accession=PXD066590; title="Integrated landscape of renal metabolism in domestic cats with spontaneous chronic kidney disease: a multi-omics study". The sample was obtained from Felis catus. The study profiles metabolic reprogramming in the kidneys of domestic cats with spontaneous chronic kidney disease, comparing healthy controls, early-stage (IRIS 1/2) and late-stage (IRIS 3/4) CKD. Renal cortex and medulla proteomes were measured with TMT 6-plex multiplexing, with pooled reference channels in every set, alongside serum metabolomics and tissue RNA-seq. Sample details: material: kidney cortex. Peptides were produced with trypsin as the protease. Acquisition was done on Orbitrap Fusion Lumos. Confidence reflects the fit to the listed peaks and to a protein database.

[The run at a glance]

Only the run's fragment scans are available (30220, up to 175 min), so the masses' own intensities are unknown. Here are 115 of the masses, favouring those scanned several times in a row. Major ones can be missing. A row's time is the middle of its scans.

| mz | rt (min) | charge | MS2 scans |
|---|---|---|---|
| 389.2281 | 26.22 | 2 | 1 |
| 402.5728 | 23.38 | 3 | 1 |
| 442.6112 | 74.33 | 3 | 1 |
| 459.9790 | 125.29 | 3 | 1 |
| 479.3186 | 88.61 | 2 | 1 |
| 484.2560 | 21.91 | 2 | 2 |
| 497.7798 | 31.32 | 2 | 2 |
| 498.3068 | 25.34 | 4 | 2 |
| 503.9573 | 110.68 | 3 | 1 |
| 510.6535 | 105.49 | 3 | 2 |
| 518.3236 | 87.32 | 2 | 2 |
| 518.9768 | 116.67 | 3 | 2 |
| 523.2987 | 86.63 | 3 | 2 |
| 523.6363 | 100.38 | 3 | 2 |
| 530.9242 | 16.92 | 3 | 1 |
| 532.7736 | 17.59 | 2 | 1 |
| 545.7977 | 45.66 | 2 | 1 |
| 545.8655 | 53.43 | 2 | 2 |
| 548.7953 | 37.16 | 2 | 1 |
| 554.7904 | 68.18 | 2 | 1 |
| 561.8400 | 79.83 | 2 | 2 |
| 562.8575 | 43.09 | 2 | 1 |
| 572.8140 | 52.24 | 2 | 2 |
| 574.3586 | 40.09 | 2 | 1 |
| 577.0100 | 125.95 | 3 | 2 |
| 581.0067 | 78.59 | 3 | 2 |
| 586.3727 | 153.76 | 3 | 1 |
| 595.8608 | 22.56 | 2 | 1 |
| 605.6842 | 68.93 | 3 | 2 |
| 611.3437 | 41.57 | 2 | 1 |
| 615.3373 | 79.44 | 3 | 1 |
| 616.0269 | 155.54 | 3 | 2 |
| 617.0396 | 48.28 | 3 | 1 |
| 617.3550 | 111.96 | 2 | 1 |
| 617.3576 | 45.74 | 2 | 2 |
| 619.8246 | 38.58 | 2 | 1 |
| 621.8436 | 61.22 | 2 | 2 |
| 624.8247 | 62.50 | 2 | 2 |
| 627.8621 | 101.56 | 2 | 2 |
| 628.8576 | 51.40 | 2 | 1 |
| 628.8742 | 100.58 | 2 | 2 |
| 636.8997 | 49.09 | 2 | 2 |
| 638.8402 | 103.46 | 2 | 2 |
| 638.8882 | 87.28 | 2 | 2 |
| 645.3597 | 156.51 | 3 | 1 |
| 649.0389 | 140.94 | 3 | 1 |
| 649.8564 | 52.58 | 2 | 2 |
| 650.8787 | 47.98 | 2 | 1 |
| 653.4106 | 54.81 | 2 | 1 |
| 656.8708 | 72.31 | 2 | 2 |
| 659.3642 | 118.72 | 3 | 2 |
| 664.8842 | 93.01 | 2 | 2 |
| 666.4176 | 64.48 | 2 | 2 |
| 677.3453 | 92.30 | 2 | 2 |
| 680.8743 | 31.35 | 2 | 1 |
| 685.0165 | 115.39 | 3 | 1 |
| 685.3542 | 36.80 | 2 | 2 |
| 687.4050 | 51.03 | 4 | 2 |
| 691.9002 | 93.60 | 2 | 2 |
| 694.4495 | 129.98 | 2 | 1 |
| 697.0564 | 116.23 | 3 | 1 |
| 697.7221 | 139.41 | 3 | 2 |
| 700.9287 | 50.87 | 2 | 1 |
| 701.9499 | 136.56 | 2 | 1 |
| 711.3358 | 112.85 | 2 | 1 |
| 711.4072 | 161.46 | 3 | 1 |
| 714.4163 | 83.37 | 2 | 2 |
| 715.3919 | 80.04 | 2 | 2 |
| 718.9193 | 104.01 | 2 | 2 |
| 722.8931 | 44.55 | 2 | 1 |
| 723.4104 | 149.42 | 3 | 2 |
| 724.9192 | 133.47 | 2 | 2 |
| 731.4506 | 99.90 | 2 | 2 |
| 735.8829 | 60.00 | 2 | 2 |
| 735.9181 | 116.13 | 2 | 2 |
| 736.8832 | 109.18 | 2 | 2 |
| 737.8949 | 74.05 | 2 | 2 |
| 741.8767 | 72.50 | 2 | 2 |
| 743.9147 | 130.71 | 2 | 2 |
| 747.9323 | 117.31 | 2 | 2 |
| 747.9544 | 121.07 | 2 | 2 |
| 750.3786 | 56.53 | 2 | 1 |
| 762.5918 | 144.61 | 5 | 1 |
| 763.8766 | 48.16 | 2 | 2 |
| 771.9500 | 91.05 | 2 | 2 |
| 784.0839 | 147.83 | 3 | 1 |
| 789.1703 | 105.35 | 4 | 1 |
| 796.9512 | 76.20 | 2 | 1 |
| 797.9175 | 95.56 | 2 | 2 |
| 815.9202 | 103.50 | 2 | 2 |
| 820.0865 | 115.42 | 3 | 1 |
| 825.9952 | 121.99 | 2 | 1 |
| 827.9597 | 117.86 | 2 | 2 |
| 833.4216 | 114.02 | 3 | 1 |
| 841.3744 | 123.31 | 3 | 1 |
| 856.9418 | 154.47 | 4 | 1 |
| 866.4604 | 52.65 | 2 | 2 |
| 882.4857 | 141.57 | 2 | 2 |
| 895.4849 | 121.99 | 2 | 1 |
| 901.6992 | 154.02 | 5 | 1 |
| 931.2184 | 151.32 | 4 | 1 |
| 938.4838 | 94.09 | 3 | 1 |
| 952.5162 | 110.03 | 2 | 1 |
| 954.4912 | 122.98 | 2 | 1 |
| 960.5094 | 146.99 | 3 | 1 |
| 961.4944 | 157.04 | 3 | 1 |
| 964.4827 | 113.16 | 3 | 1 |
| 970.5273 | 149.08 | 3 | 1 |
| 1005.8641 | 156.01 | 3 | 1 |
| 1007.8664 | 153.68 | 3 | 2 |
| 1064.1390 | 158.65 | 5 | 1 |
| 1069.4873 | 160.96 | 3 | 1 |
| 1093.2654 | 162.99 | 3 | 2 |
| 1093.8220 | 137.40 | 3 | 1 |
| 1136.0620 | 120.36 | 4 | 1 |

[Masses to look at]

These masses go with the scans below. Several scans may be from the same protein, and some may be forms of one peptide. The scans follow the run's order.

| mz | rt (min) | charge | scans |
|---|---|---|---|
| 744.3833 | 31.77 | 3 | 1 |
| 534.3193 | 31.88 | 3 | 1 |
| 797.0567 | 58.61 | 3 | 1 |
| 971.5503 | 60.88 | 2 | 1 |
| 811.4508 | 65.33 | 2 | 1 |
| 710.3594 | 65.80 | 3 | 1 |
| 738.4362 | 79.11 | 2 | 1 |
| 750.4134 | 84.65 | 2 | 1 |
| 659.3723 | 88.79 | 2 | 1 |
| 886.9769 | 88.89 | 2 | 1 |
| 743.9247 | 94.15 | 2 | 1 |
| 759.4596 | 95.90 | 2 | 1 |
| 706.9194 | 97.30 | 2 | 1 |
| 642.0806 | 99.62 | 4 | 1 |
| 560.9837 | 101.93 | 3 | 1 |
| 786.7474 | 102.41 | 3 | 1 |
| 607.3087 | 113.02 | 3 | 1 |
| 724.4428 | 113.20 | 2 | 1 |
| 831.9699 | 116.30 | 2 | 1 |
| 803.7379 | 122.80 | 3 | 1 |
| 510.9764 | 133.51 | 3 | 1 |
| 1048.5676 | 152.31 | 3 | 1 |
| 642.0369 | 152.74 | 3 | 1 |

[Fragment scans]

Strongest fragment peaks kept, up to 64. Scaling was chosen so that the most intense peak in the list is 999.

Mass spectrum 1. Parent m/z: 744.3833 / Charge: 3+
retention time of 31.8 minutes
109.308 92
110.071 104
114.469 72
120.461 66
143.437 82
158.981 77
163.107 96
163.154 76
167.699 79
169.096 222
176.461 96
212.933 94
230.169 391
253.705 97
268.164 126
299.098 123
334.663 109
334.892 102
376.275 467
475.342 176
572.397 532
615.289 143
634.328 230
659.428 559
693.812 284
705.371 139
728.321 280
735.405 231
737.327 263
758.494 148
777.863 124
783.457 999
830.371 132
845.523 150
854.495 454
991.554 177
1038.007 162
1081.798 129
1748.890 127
Putative peptide: [TMT6plex]-RDYTGC[Carbamidomethyl]STSESVSPVK[TMT6plex]
Confidence in the match: very likely
Other possibilities: nothing close
Source protein: Ig-like domain-containing protein (MPZL1, A0ABI7WGH7)
Peak assignments:
* 230.169 = whole tag
* 376.275 = y1
* 475.342 = y2
* 572.397 = y3
* 659.428 = y4
* 693.812 = b10^2
* 728.321 = b11-H2O^2
* 737.327 = b11^2
* 758.494 = y5
* 777.863 = b12-H2O^2
* 830.371 = b13^2
* 845.523 = y6

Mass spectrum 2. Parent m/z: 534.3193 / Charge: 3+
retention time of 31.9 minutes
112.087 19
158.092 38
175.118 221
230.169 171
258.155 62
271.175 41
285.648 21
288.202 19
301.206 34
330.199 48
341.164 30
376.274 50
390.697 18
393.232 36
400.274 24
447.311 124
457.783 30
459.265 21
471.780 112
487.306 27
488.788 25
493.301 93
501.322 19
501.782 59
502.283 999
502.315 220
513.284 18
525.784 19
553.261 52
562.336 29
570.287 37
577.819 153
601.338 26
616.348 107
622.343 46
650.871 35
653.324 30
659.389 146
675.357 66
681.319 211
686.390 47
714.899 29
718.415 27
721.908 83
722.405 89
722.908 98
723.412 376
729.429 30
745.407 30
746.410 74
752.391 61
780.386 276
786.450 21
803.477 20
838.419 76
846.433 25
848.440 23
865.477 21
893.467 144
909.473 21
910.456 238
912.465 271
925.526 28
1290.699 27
Putative peptide: [TMT6plex]-AVSELGRPDAK[TMT6plex]
Confidence in the match: near certain
Other possibilities: nothing close
Source protein: a variant or close relative of MHC class II antigen beta chain (Feca-DRB, C6ZK80)
Peak assignments:
* 112.087 = immonium R-NH3
* 230.169 = whole tag
* 301.206 = b1
* 330.199 = y4^2
* 376.274 = y1
* 400.274 = b2
* 447.311 = y2
* 471.780 = b7^2
* 487.306 = b3
* 493.301 = y7^2
* 562.336 = y3
* 577.819 = b9^2
* 601.338 = y9^2
* 616.348 = b4
* 650.871 = y10^2
* 659.389 = y4
* 729.429 = b5
* 786.450 = b6
* 925.526 = b7-NH3

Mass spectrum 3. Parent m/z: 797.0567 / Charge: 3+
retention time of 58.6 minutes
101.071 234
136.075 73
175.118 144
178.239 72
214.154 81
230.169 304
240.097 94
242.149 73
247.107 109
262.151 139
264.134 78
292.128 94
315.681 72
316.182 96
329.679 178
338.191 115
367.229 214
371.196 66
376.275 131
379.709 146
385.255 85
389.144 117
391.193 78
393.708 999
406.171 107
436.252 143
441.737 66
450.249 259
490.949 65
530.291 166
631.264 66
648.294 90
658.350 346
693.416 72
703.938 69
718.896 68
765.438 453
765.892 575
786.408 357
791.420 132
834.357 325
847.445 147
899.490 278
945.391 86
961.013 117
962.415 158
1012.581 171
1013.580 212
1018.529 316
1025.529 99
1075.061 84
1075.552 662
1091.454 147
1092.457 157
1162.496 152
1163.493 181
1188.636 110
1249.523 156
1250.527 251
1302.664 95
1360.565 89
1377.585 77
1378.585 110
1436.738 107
Putative peptide: [TMT6plex]-HYQQLLQSAEQGEQEESR
Confidence in the match: near certain
Other possibilities: nothing close
Source protein: Plectin (PYGM, A0ABI7VTX6)
Peak assignments:
* 101.071 = immonium Q
* 136.075 = immonium Y
* 175.118 = y1
* 214.154 = QL-CO internal
* 230.169 = whole tag
* 242.149 = QL internal
* 262.151 = y2
* 264.134 = YQ-CO internal
* 292.128 = YQ internal
* 329.679 = b3^2
* 367.229 = b1
* 391.193 = y3
* 393.708 = b4^2
* 441.737 = b5-NH3^2
* 450.249 = b5^2
* 530.291 = b2
* 631.264 = y5-NH3
* 648.294 = y5
* 658.350 = b3
* 786.408 = b4
* 834.357 = y7
* 899.490 = b5
* 945.391 = y8-NH3
* 962.415 = y8
* 1012.581 = b6
* 1013.580 = b6+i
* 1091.454 = y9
* 1092.457 = y9+i
* 1162.496 = y10
* 1163.493 = y10+i
* 1249.523 = y11
* 1360.565 = y12-NH3
* 1377.585 = y12
* 1378.585 = y12+i

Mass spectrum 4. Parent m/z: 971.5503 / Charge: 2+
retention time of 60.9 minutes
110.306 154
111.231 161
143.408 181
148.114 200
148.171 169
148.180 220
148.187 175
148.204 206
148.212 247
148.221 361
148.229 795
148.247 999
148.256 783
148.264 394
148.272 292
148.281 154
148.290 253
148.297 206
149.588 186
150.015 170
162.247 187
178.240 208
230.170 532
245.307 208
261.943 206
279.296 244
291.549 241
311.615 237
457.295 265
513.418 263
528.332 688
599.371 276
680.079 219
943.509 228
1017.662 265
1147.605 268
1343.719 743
Putative peptide: [TMT6plex]-AGVAAPVTQVTVQSTQR
Confidence in the match: very likely
Other possibilities: nothing close
Source protein: Plectin (PYGM, A0ABI7VTX6)
Peak assignments:
* 230.170 = whole tag
* 457.295 = b3
* 528.332 = b4
* 599.371 = b5
* 1147.605 = y10
* 1343.719 = y12

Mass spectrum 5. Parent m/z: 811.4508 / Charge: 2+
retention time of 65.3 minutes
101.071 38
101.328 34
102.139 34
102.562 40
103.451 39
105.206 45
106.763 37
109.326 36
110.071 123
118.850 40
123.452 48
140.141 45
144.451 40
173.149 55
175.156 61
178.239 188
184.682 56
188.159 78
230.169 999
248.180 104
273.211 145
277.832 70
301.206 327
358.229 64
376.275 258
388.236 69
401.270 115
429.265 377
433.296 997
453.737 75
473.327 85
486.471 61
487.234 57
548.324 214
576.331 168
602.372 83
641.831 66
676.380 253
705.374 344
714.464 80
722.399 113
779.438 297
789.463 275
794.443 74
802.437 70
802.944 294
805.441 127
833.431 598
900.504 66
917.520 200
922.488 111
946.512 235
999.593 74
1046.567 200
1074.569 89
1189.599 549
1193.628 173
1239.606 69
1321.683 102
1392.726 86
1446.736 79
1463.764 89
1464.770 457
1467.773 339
Putative peptide: [TMT6plex]-AQFEQLQDGK[TMT6plex]
Confidence in the match: near certain
Other possibilities: nothing close
Source protein: Plectin (PYGM, A0ABI7VTX6)
Peak assignments:
* 101.071 = immonium Q
* 230.169 = whole tag
* 273.211 = a1
* 301.206 = b1
* 376.275 = y1
* 401.270 = a2
* 429.265 = b2
* 433.296 = y2
* 548.324 = y3
* 576.331 = b3
* 676.380 = y4
* 705.374 = b4
* 789.463 = y5
* 802.437 = precursor-H2O^2
* 805.441 = a5
* 833.431 = b5
* 900.504 = y6-NH3
* 917.520 = y6
* 946.512 = b6
* 1046.567 = y7
* 1074.569 = b7
* 1189.599 = b8
* 1193.628 = y8
* 1321.683 = y9

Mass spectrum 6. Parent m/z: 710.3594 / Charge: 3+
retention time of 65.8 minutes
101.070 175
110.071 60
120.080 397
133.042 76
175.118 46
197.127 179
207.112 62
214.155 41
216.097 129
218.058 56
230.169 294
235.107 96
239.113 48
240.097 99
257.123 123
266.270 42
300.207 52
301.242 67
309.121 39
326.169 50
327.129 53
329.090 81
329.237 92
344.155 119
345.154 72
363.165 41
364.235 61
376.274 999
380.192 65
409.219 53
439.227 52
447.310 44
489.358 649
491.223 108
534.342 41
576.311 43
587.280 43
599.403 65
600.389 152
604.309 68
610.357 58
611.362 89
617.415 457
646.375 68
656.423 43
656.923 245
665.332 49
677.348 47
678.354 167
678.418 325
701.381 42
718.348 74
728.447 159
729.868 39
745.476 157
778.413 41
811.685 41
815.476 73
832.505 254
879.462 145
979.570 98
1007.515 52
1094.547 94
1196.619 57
Putative peptide: FSQQLNSQGC[Carbamidomethyl]FSQQIK[TMT6plex]
Confidence in the match: near certain
Other possibilities: nothing close
Source protein: Alpha-2-macroglobulin (A2M, A0ABI7YCN6)
Peak assignments:
* 101.070 = immonium Q
* 120.080 = immonium F
* 133.042 = immonium C(cam)
* 207.112 = a2
* 216.097 = SQ internal
* 218.058 = GC[Carbamidomethyl] internal
* 230.169 = whole tag
* 235.107 = b2
* 257.123 = QQ internal
* 344.155 = SQQ internal
* 345.154 = b3-H2O
* 363.165 = b3
* 376.274 = y1
* 489.358 = y2
* 491.223 = b4
* 576.311 = a5
* 587.280 = b5-NH3
* 599.403 = y3-H2O
* 600.389 = y3-NH3
* 604.309 = b5
* 617.415 = y3
* 718.348 = b6
* 728.447 = y4-NH3
* 745.476 = y4
* 815.476 = y5-NH3
* 832.505 = y5
* 979.570 = y6
* 1196.619 = y8

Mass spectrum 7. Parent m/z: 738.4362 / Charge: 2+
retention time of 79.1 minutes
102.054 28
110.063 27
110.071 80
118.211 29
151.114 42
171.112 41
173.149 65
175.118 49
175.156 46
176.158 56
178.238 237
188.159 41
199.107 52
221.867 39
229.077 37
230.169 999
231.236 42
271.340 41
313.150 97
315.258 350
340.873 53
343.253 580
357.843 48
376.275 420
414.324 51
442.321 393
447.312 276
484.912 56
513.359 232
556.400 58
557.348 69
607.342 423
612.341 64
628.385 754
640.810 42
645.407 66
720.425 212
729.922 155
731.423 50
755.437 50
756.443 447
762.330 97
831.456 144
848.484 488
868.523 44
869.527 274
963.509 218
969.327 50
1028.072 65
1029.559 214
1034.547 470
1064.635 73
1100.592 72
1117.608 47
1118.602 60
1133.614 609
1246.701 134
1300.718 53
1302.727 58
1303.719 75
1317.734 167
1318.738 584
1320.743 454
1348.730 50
Putative peptide: [TMT6plex]-IVADQLC[Carbamidomethyl]AK[TMT6plex]
Confidence in the match: near certain
Other possibilities: nothing close
Source protein: IST1 homolog (IST1, A0ABI7WBL2)
Peak assignments:
* 171.112 = VA internal
* 230.169 = whole tag
* 315.258 = a1
* 343.253 = b1
* 376.275 = y1
* 414.324 = a2
* 442.321 = b2
* 447.312 = y2
* 513.359 = b3
* 607.342 = y3
* 628.385 = b4
* 720.425 = y4
* 729.922 = precursor-NH3^2
* 756.443 = b5
* 831.456 = y5-NH3
* 848.484 = y5
* 869.527 = b6
* 963.509 = y6
* 1029.559 = b7
* 1034.547 = y7
* 1100.592 = b8
* 1133.614 = y8

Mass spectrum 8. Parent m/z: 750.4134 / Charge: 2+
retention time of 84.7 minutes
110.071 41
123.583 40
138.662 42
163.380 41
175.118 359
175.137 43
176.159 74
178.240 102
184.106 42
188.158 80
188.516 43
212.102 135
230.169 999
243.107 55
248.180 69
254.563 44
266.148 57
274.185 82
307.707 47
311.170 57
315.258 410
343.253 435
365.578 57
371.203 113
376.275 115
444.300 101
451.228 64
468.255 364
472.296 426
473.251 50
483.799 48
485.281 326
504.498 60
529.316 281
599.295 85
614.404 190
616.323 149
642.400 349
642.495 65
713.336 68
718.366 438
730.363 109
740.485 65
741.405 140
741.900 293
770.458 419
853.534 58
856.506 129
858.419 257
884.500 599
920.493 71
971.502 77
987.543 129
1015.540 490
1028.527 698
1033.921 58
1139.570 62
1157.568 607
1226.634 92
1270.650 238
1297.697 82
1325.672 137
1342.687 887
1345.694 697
Putative peptide: [TMT6plex]-IEGIQNMPNVR
Confidence in the match: near certain
Other possibilities: nothing close
Source protein: Sarcosine dehydrogenase (SARDH, A0ABI7VTS0)
Peak assignments:
* 175.118 = y1
* 184.106 = PN-CO internal
* 212.102 = PN internal
* 230.169 = whole tag
* 243.107 = QN internal
* 274.185 = y2
* 311.170 = PNV internal
* 315.258 = a1
* 343.253 = b1
* 371.203 = y3-NH3
* 444.300 = a2
* 468.255 = y4-NH3
* 472.296 = b2
* 485.281 = y4
* 529.316 = b3
* 599.295 = y5-NH3
* 614.404 = a4
* 616.323 = y5
* 642.400 = b4
* 713.336 = y6-NH3
* 730.363 = y6
* 741.405 = precursor-H2O^2
* 741.900 = precursor-NH3^2
* 770.458 = b5
* 856.506 = a6
* 858.419 = y7
* 884.500 = b6
* 971.502 = y8
* 987.543 = a7
* 1015.540 = b7
* 1028.527 = y9
* 1157.568 = y10
* 1226.634 = b9

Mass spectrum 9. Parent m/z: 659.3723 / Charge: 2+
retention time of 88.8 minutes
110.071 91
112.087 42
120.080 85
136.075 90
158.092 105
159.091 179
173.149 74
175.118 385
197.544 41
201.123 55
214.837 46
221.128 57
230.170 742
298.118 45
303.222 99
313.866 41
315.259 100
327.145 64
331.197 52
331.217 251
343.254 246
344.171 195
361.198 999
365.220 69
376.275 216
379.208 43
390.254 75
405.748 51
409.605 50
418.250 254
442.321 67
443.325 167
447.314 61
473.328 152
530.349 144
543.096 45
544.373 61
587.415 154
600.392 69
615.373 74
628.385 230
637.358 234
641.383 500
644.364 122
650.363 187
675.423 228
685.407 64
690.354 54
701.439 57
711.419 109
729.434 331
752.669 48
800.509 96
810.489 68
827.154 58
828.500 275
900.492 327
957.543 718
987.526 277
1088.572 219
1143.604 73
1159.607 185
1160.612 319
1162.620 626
Putative peptide: [TMT6plex]-TSPITVEWR
Confidence in the match: likely
Other possibilities: [TMT6plex]-TSPLTVEWR, long shot
Source protein: MHC class II antigen beta chain (Feca-DRB, C6ZK80)
Peak assignments under the best match:
* 112.087 = immonium R-NH3
* 158.092 = y1-NH3
* 159.091 = immonium W
* 175.118 = y1
* 201.123 = TV internal
* 230.170 = whole tag
* 303.222 = a1
* 331.217 = b1
* 344.171 = y2-NH3
* 361.198 = y2
* 390.254 = a2
* 418.250 = b2
* 600.392 = a4
* 628.385 = b4
* 650.363 = precursor-H2O^2
* 690.354 = y5
* 701.439 = a5
* 711.419 = b5-H2O
* 729.434 = b5
* 800.509 = a6
* 810.489 = b6-H2O
* 828.500 = b6
* 900.492 = y7
* 957.543 = b7
* 987.526 = y8

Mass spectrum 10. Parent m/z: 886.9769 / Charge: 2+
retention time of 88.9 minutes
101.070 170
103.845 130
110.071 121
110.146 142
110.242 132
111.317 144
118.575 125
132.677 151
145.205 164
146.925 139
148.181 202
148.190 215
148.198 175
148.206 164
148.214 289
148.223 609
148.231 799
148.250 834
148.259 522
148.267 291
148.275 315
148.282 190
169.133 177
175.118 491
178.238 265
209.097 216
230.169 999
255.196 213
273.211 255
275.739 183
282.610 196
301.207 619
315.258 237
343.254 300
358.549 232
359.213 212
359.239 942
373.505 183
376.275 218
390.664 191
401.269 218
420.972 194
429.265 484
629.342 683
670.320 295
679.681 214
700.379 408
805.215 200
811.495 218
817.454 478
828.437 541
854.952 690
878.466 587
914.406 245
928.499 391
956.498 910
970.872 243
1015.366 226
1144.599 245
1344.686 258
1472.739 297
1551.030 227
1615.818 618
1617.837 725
Putative peptide: [TMT6plex]-AQAEAQQPVFDALR
Confidence in the match: near certain
Other possibilities: nothing close
Source protein: Plectin (PYGM, A0ABI7VTX6)
Peak assignments:
* 101.070 = immonium Q
* 175.118 = y1
* 230.169 = whole tag
* 273.211 = a1
* 301.207 = b1
* 359.239 = y3
* 401.269 = a2
* 429.265 = b2
* 629.342 = b4
* 700.379 = b5
* 817.454 = y7
* 828.437 = b6
* 878.466 = precursor-NH3^2
* 928.499 = a7
* 956.498 = b7
* 1144.599 = y10
* 1344.686 = y12
* 1472.739 = y13

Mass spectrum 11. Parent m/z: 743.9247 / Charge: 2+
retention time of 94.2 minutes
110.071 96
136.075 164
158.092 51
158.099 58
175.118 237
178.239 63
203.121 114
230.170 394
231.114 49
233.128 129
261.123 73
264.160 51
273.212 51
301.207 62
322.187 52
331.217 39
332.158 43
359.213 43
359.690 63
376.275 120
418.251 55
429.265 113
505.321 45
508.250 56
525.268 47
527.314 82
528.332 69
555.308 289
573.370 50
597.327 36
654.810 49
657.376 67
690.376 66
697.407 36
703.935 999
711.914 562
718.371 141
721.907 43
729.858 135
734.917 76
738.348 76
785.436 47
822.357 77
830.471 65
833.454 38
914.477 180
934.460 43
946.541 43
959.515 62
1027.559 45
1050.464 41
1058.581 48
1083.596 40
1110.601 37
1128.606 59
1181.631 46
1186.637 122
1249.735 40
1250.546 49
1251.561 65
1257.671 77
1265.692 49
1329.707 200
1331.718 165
Putative peptide: [TMT6plex]-AQVEQELTALR
Confidence in the match: near certain
Other possibilities: nothing close
Source protein: Plectin (PYGM, A0ABI7VTX6)
Peak assignments:
* 158.092 = y1-NH3
* 175.118 = y1
* 230.170 = whole tag
* 273.212 = a1
* 301.207 = b1
* 429.265 = b2
* 528.332 = b3
* 573.370 = y5
* 657.376 = b4
* 734.917 = precursor-H2O^2
* 785.436 = b5
* 830.471 = y7
* 914.477 = b6
* 959.515 = y8
* 1027.559 = b7
* 1058.581 = y9
* 1110.601 = b8-H2O
* 1128.606 = b8
* 1181.631 = b9-H2O
* 1186.637 = y10
Probably mixed in: [TMT6plex]-TSHYPYAEEVMQLC[Carbamidomethyl]DR (3+, m/z 743.35): b2 418.251, b3 555.308, b4 718.371, y6 822.357, y8 1050.464, y10 1250.546

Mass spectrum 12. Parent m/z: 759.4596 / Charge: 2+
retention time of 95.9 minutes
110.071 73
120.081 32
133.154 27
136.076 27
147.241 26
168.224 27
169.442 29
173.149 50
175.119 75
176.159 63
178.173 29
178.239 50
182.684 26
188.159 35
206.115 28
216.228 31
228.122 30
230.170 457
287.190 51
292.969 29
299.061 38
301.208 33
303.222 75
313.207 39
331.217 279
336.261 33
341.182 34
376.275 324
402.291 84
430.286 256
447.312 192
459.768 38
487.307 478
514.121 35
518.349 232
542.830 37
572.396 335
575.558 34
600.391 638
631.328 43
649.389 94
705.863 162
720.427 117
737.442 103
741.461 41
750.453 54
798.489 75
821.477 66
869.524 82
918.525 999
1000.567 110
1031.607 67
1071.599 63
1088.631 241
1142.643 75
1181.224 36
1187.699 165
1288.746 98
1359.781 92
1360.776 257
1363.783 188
Putative peptide: [TMT6plex]-TVGLPTAMAAK[TMT6plex]
Confidence in the match: near certain
Other possibilities: nothing close
Source protein: Saccharopine dehydrogenase (NAD(+), L-glutamate-forming) (AASS, A0ABI7W0N0)
Peak assignments:
* 230.170 = whole tag
* 303.222 = a1
* 331.217 = b1
* 376.275 = y1
* 402.291 = a2
* 430.286 = b2
* 447.312 = y2
* 459.768 = y7^2
* 487.307 = b3
* 518.349 = y3
* 572.396 = a4
* 600.391 = b4
* 649.389 = y4
* 720.427 = y5
* 750.453 = precursor-H2O^2
* 798.489 = b6
* 821.477 = y6
* 869.524 = b7
* 918.525 = y7
* 1000.567 = b8
* 1031.607 = y8
* 1071.599 = b9
* 1088.631 = y9
* 1142.643 = b10
* 1187.699 = y10

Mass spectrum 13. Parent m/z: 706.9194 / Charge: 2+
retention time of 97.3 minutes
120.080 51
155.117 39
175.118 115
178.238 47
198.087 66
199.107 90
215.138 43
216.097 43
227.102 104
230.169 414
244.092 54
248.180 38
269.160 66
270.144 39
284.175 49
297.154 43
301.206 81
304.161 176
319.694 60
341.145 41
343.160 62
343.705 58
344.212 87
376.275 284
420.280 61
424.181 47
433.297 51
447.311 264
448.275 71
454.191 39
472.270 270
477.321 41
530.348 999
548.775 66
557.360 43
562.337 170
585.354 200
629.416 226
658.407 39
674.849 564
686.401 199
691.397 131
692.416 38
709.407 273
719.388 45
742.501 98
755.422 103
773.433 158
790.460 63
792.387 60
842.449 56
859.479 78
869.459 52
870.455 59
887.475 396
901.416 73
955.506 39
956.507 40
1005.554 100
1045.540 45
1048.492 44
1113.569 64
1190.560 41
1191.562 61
Putative peptide: QDVQSLLVPGK[TMT6plex]
Confidence in the match: near certain
Other possibilities: nothing close
Source protein: Saccharopine dehydrogenase (NAD(+), L-glutamate-forming) (AASS, A0ABI7W0N0)
Peak assignments:
* 216.097 = a2
* 230.169 = whole tag
* 244.092 = b2
* 343.160 = b3
* 376.275 = y1
* 433.297 = y2
* 454.191 = b4-NH3
* 530.348 = y3
* 629.416 = y4
* 742.501 = y5

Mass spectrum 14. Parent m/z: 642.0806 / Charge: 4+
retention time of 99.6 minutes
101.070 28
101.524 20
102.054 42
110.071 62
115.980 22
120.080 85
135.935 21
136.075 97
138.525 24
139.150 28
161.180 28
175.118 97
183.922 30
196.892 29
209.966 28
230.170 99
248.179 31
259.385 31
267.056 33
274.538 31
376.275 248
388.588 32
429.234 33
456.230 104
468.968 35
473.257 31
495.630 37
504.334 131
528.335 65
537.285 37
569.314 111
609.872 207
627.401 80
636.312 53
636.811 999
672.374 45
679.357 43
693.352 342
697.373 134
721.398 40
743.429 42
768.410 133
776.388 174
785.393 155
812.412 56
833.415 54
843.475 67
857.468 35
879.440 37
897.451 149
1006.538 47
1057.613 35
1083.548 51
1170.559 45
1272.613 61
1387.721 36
Putative peptide: [TMT6plex]-RVDGAEWGGDLPSVEAQLGSHR
Confidence in the match: near certain
Other possibilities: nothing close
Source protein: Plectin (PYGM, A0ABI7VTX6)
Peak assignments:
* 101.070 = immonium Q
* 102.054 = immonium E
* 110.071 = immonium H
* 175.118 = y1
* 230.170 = whole tag
* 429.234 = b6^2
* 456.230 = y4
* 569.314 = y5
* 636.811 = b10^2
* 679.357 = y6-H2O
* 693.352 = b11^2
* 697.373 = y6
* 768.410 = y7
* 776.388 = b13-H2O^2
* 785.393 = b13^2
* 857.468 = b6
* 879.440 = y8-H2O
* 897.451 = y8
* 1083.548 = y10
* 1272.613 = b10

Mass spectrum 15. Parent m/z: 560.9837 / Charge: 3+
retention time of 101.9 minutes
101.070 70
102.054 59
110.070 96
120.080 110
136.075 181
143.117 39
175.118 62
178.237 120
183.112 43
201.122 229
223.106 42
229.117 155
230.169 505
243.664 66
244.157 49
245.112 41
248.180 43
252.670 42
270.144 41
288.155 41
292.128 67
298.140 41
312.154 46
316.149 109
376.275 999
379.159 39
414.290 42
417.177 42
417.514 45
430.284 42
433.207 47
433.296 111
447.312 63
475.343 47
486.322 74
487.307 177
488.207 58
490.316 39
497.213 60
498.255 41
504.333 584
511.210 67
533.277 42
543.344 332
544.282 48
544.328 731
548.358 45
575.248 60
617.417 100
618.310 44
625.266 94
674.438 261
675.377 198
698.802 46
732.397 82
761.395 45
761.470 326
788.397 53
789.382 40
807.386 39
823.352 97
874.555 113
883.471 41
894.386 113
Putative peptide: VESLSYQLSGLQK[TMT6plex]
Confidence in the match: near certain
Other possibilities: nothing close
Source protein: Lamin B2 (LMNB2, A0ABI7YKX7)
Peak assignments:
* 101.070 = immonium Q
* 102.054 = immonium E
* 136.075 = immonium Y
* 201.122 = a2
* 229.117 = b2
* 230.169 = whole tag
* 244.157 = y2-NH3^2
* 252.670 = y2^2
* 288.155 = a3
* 292.128 = YQ internal
* 298.140 = b3-H2O
* 316.149 = b3
* 376.275 = y1
* 379.159 = SYQ internal
* 486.322 = y2-H2O
* 487.307 = y2-NH3
* 498.255 = b5-H2O
* 504.333 = y2
* 617.417 = y3
* 674.438 = y4
* 761.470 = y5
* 789.382 = b7-H2O
* 807.386 = b7
* 874.555 = y6

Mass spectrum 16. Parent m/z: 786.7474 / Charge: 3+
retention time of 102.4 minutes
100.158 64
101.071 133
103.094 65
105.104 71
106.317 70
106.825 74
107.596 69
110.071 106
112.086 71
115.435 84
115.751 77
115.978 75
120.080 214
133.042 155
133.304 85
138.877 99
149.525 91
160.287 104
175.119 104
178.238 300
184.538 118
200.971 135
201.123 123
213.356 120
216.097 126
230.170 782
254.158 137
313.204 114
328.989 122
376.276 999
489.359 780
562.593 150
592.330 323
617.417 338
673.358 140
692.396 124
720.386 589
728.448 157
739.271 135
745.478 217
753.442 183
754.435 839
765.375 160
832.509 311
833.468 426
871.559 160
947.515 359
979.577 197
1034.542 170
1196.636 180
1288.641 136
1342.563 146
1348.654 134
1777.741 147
Against scan 6, the neutral mass is about 229.16 Da heavier. Recurring here: that scan's y1, y2, y3, y4, y5, y6 and y8. Moved by the same mass: scan 6's b3 to 592.330, b4 to 720.386, b5 to 833.468, b6 to 947.515.
Putative peptide: [TMT6plex]-FSQQLNSQGC[Carbamidomethyl]FSQQIK[TMT6plex]
Confidence in the match: near certain
Other possibilities: nothing close
Source protein: Alpha-2-macroglobulin (A2M, A0ABI7YCN6)
Peak assignments:
* 101.071 = immonium Q
* 120.080 = immonium F
* 133.042 = immonium C(cam)
* 216.097 = SQ internal
* 230.170 = whole tag
* 376.276 = y1
* 489.359 = y2
* 592.330 = b3
* 617.417 = y3
* 692.396 = a4
* 720.386 = b4
* 728.448 = y4-NH3
* 745.478 = y4
* 832.509 = y5
* 833.468 = b5
* 947.515 = b6
* 979.577 = y6
* 1034.542 = b7
* 1196.636 = y8

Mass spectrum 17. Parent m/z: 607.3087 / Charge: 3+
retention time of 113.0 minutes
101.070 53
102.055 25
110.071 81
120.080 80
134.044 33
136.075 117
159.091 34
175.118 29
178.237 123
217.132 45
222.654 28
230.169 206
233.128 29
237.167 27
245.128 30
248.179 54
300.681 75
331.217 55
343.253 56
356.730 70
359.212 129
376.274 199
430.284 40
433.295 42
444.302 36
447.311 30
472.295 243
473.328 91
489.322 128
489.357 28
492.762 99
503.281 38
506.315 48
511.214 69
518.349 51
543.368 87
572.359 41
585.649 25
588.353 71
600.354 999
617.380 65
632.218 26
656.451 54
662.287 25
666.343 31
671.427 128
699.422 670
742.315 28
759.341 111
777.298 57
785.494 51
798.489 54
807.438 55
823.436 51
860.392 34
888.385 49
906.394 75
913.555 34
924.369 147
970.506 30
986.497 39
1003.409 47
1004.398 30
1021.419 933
Putative peptide: [TMT6plex]-EIQVVPFQRDDED at M+1
Confidence in the match: near certain
Other possibilities: nothing close
Source protein: Inositol-1-monophosphatase (IMPA1, A0ABI7W7E2)
Peak assignments:
* 101.070 = immonium Q
* 102.055 = immonium E
* 120.080 = immonium F
* 134.044 = y1
* 217.132 = PF-CO internal
* 230.169 = whole tag
* 245.128 = PF internal
* 331.217 = a1
* 359.212 = b1
* 444.302 = a2
* 472.295 = b2
* 511.214 = y8^2
* 572.359 = a3
* 600.354 = b3
* 632.218 = y5-NH3
* 671.427 = a4
* 699.422 = b4
* 759.341 = PFQRDD internal
* 777.298 = y6
* 798.489 = b5
* 924.369 = y7
* 1003.409 = y8-H2O
* 1004.398 = y8-NH3
* 1021.419 = y8

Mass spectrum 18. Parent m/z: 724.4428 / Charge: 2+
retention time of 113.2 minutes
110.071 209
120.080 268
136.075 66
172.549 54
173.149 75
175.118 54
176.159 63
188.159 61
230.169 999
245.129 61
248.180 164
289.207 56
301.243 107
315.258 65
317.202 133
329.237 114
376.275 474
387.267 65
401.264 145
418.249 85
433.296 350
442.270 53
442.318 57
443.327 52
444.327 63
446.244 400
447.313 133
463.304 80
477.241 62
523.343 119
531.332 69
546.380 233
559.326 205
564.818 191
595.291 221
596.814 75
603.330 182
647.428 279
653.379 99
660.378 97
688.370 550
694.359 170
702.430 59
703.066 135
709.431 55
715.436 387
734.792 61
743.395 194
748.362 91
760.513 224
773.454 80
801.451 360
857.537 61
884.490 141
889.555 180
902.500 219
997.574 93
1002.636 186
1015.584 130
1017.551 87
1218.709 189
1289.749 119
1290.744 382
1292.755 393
Putative peptide: [TMT6plex]-SELELTLGK[TMT6plex]
Confidence in the match: near certain
Other possibilities: nothing close
Source protein: Plectin (PYGM, A0ABI7VTX6)
Peak assignments:
* 230.169 = whole tag
* 289.207 = a1
* 317.202 = b1
* 376.275 = y1
* 418.249 = a2
* 433.296 = y2
* 446.244 = b2
* 531.332 = a3
* 546.380 = y3
* 559.326 = b3
* 647.428 = y4
* 660.378 = a4
* 688.370 = b4
* 715.436 = precursor-H2O^2
* 760.513 = y5
* 773.454 = a5
* 801.451 = b5
* 884.490 = b6-H2O
* 889.555 = y6
* 902.500 = b6
* 997.574 = b7-H2O
* 1002.636 = y7
* 1015.584 = b7

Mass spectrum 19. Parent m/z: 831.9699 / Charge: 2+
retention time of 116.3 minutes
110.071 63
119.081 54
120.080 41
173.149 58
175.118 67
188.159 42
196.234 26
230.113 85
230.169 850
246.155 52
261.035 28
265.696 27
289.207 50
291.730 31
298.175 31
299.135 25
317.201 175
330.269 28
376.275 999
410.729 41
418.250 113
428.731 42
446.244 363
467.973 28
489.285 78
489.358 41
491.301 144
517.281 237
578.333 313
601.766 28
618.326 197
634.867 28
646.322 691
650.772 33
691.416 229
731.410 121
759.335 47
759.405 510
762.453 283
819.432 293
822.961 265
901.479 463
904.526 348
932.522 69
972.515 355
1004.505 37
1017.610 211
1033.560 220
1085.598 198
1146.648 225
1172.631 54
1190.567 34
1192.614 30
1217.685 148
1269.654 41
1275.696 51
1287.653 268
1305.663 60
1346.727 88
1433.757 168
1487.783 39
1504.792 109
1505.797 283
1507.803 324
Putative peptide: [TMT6plex]-SEAELAAALSDK[TMT6plex]
Confidence in the match: near certain
Other possibilities: nothing close
Source protein: Lamin B2 (LMNB2, A0ABI7YKX7)
Peak assignments:
* 230.169 = whole tag
* 289.207 = a1
* 317.201 = b1
* 376.275 = y1
* 418.250 = a2
* 446.244 = b2
* 489.285 = a3
* 491.301 = y2
* 517.281 = b3
* 578.333 = y3
* 618.326 = a4
* 646.322 = b4
* 691.416 = y4
* 731.410 = a5
* 759.405 = b5
* 762.453 = y5
* 822.961 = precursor-H2O^2
* 901.479 = b7
* 904.526 = y7
* 972.515 = b8
* 1017.610 = y8
* 1085.598 = b9
* 1146.648 = y9
* 1172.631 = b10
* 1217.685 = y10
* 1269.654 = b11-H2O
* 1287.653 = b11
* 1346.727 = y11

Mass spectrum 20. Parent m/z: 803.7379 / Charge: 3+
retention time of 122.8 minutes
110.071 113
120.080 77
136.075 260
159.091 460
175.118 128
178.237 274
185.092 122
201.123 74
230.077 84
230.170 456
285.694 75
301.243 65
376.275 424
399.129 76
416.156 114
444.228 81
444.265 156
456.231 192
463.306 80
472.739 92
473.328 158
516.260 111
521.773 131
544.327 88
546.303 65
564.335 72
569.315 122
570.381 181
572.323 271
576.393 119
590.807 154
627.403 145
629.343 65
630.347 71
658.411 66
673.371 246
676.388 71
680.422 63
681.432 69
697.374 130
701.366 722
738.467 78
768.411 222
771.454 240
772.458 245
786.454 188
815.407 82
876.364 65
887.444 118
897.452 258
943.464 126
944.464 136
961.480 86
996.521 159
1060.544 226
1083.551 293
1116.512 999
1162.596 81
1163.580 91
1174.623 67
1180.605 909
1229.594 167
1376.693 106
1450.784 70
Compared with scan 14, the neutral mass is about 156.10 Da lighter. The peaks in common include scan 14's y1, y4, y5, y6, y7, y8 and y10. Shifted by that mass: that scan's b6 to 701.366 (b5 here), b10 to 1116.512 (b9 here).
Putative peptide: [TMT6plex]-VDGAEWGGDLPSVEAQLGSHR
Confidence in the match: near certain
Other possibilities: nothing close
Source protein: Plectin (PYGM, A0ABI7VTX6)
Peak assignments:
* 110.071 = immonium H
* 159.091 = immonium W
* 175.118 = y1
* 185.092 = PS internal
* 230.077 = GGD internal
* 230.170 = whole tag
* 301.243 = a1
* 416.156 = WGGD internal
* 444.265 = b2
* 456.231 = y4
* 544.327 = a4
* 569.315 = y5
* 572.323 = b4
* 590.807 = y11^2
* 673.371 = a5
* 697.374 = y6
* 701.366 = b5
* 768.411 = y7
* 887.444 = b6
* 897.452 = y8
* 944.464 = b7
* 996.521 = y9
* 1083.551 = y10
* 1116.512 = b9
* 1162.596 = y11-H2O
* 1163.580 = y11-NH3
* 1180.605 = y11
* 1229.594 = b10

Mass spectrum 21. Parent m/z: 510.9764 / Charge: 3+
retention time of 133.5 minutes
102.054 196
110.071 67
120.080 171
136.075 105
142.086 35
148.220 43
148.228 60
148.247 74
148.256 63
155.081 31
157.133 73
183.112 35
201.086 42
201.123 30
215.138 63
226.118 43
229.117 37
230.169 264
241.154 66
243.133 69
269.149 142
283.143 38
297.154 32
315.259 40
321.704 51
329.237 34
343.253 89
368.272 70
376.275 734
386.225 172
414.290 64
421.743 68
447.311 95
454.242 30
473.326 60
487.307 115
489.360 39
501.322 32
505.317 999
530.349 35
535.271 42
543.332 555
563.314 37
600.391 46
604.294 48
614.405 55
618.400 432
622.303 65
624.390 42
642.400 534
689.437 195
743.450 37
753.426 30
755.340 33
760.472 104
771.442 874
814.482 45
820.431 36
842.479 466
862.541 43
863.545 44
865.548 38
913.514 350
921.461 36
Putative peptide: [TMT6plex]-LAEVEAALEK[TMT6plex]
Confidence in the match: near certain
Other possibilities: nothing close
Source protein: Plectin (PYGM, A0ABI7VTX6)
Peak assignments:
* 102.054 = immonium E
* 201.086 = AE internal
* 201.123 = EV-CO internal
* 215.138 = LE-CO internal
* 229.117 = EV internal
* 230.169 = whole tag
* 243.133 = LE internal
* 315.259 = a1
* 343.253 = b1
* 376.275 = y1
* 414.290 = b2
* 487.307 = y2-H2O
* 505.317 = y2
* 543.332 = b3
* 600.391 = y3-H2O
* 614.405 = a4
* 618.400 = y3
* 624.390 = b4-H2O
* 642.400 = b4
* 689.437 = y4
* 743.450 = y5-NH3
* 753.426 = b5-H2O
* 760.472 = y5
* 771.442 = b5
* 814.482 = a6
* 842.479 = b6
* 913.514 = b7

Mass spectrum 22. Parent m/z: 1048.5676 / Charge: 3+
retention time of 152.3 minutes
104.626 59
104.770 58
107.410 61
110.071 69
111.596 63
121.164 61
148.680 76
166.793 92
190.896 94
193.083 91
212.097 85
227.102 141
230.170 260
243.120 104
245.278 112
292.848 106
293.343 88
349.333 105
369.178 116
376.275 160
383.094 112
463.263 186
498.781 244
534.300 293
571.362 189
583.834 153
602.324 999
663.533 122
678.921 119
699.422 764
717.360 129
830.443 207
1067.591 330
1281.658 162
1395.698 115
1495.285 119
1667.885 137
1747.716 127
Putative peptide: [TMT6plex]-DLLQPEAAVALLEAQAGTGHVIDPATSAR
Confidence in the match: very likely
Other possibilities: nothing close
Source protein: Plectin (PYGM, A0ABI7VTX6)
Peak assignments:
* 110.071 = immonium H
* 227.102 = PE internal
* 230.170 = whole tag
* 369.178 = PEAA internal
* 571.362 = b3
* 602.324 = y6
* 699.422 = b4
* 717.360 = y7
* 830.443 = y8
* 1067.591 = b8
* 1281.658 = y13

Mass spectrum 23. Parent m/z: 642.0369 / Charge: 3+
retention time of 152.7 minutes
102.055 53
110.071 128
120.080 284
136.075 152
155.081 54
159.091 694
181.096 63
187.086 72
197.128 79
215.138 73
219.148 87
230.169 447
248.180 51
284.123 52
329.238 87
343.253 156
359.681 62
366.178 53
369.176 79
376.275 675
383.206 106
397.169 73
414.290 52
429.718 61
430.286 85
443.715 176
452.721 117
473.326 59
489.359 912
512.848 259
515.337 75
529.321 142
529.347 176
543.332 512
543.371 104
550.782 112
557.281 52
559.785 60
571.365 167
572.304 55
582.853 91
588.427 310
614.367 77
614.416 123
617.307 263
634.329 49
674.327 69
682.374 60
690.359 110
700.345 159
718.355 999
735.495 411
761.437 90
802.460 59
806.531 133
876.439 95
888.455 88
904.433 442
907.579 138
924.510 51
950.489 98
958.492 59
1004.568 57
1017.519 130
Putative peptide: [TMT6plex]-SEGNTWLTAFVLK[TMT6plex]
Confidence in the match: near certain
Other possibilities: nothing close
Source protein: Alpha-2-macroglobulin (A2M, A0ABI7YCN6)
Peak assignments:
* 102.055 = immonium E
* 120.080 = immonium F
* 159.091 = immonium W
* 197.128 = LT-H2O internal
* 215.138 = LT internal
* 230.169 = whole tag
* 376.275 = y1
* 489.359 = y2
* 588.427 = y3
* 617.307 = b4
* 690.359 = a5
* 700.345 = b5-H2O
* 718.355 = b5
* 735.495 = y4
* 806.531 = y5
* 876.439 = a6
* 904.433 = b6
* 907.579 = y6
* 1017.519 = b7

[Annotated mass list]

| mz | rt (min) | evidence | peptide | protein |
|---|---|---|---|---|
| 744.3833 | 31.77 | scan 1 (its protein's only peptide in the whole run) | [TMT6plex]-RDYTGC[Carbamidomethyl]STSESVSPVK[TMT6plex] | MPZL1 (rests on one peptide) |
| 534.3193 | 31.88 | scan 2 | [TMT6plex]-AVSELGRPDAK[TMT6plex] | a variant or close relative of Feca-DRB |
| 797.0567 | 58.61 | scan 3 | [TMT6plex]-HYQQLLQSAEQGEQEESR | PYGM |
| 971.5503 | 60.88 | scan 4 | [TMT6plex]-AGVAAPVTQVTVQSTQR | PYGM |
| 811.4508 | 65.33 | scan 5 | [TMT6plex]-AQFEQLQDGK[TMT6plex] | PYGM |
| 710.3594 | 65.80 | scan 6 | FSQQLNSQGC[Carbamidomethyl]FSQQIK[TMT6plex] | A2M |
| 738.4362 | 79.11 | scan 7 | [TMT6plex]-IVADQLC[Carbamidomethyl]AK[TMT6plex] | IST1 |
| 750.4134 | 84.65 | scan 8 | [TMT6plex]-IEGIQNMPNVR | SARDH |
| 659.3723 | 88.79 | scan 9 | [TMT6plex]-TSPITVEWR (I or L uncertain) | Feca-DRB |
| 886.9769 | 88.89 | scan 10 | [TMT6plex]-AQAEAQQPVFDALR | PYGM |
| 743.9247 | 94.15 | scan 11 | [TMT6plex]-AQVEQELTALR | PYGM |
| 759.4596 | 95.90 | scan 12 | [TMT6plex]-TVGLPTAMAAK[TMT6plex] | AASS |
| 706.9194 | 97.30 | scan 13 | QDVQSLLVPGK[TMT6plex] | AASS |
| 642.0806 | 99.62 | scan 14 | [TMT6plex]-RVDGAEWGGDLPSVEAQLGSHR | PYGM |
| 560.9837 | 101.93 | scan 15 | VESLSYQLSGLQK[TMT6plex] | LMNB2 |
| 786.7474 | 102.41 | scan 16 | [TMT6plex]-FSQQLNSQGC[Carbamidomethyl]FSQQIK[TMT6plex] | A2M |
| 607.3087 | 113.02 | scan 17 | [TMT6plex]-EIQVVPFQRDDED at M+1 | IMPA1 |
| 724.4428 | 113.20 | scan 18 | [TMT6plex]-SELELTLGK[TMT6plex] | PYGM |
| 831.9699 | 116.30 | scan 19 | [TMT6plex]-SEAELAAALSDK[TMT6plex] | LMNB2 |
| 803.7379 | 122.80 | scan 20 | [TMT6plex]-VDGAEWGGDLPSVEAQLGSHR | PYGM |
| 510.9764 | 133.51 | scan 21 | [TMT6plex]-LAEVEAALEK[TMT6plex] | PYGM |
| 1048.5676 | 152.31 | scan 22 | [TMT6plex]-DLLQPEAAVALLEAQAGTGHVIDPATSAR | PYGM |
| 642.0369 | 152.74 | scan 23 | [TMT6plex]-SEGNTWLTAFVLK[TMT6plex] | A2M |

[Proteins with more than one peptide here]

- Scans 2 and 9: 2 peptides of MHC class II antigen beta chain (Feca-DRB, C6ZK80) or of its close relatives.
- Scans 3, 4, 5, 10, 11, 14, 18, 20, 21 and 22: 10 peptides of Plectin (PYGM, A0ABI7VTX6). These scans cover residues 883-899, 924-945, 1350-1367, 1451-1459, 1523-1536, 1748-1757, 2568-2578, 3433-3461 and 3712-3721 of its 4933 residues.
- Scans 6, 16 and 23: 2 peptides of Alpha-2-macroglobulin (A2M, A0ABI7YCN6). These scans cover residues 279-294 and 1025-1037 of its 1464 residues.
- Scans 12 and 13: 2 peptides of Saccharopine dehydrogenase (NAD(+), L-glutamate-forming) (AASS, A0ABI7W0N0). These scans cover residues 396-406 and 946-956 of its 999 residues.
- Scans 15 and 19: 2 peptides of Lamin B2 (LMNB2, A0ABI7YKX7). These scans cover residues 171-182 and 326-338 of its 704 residues.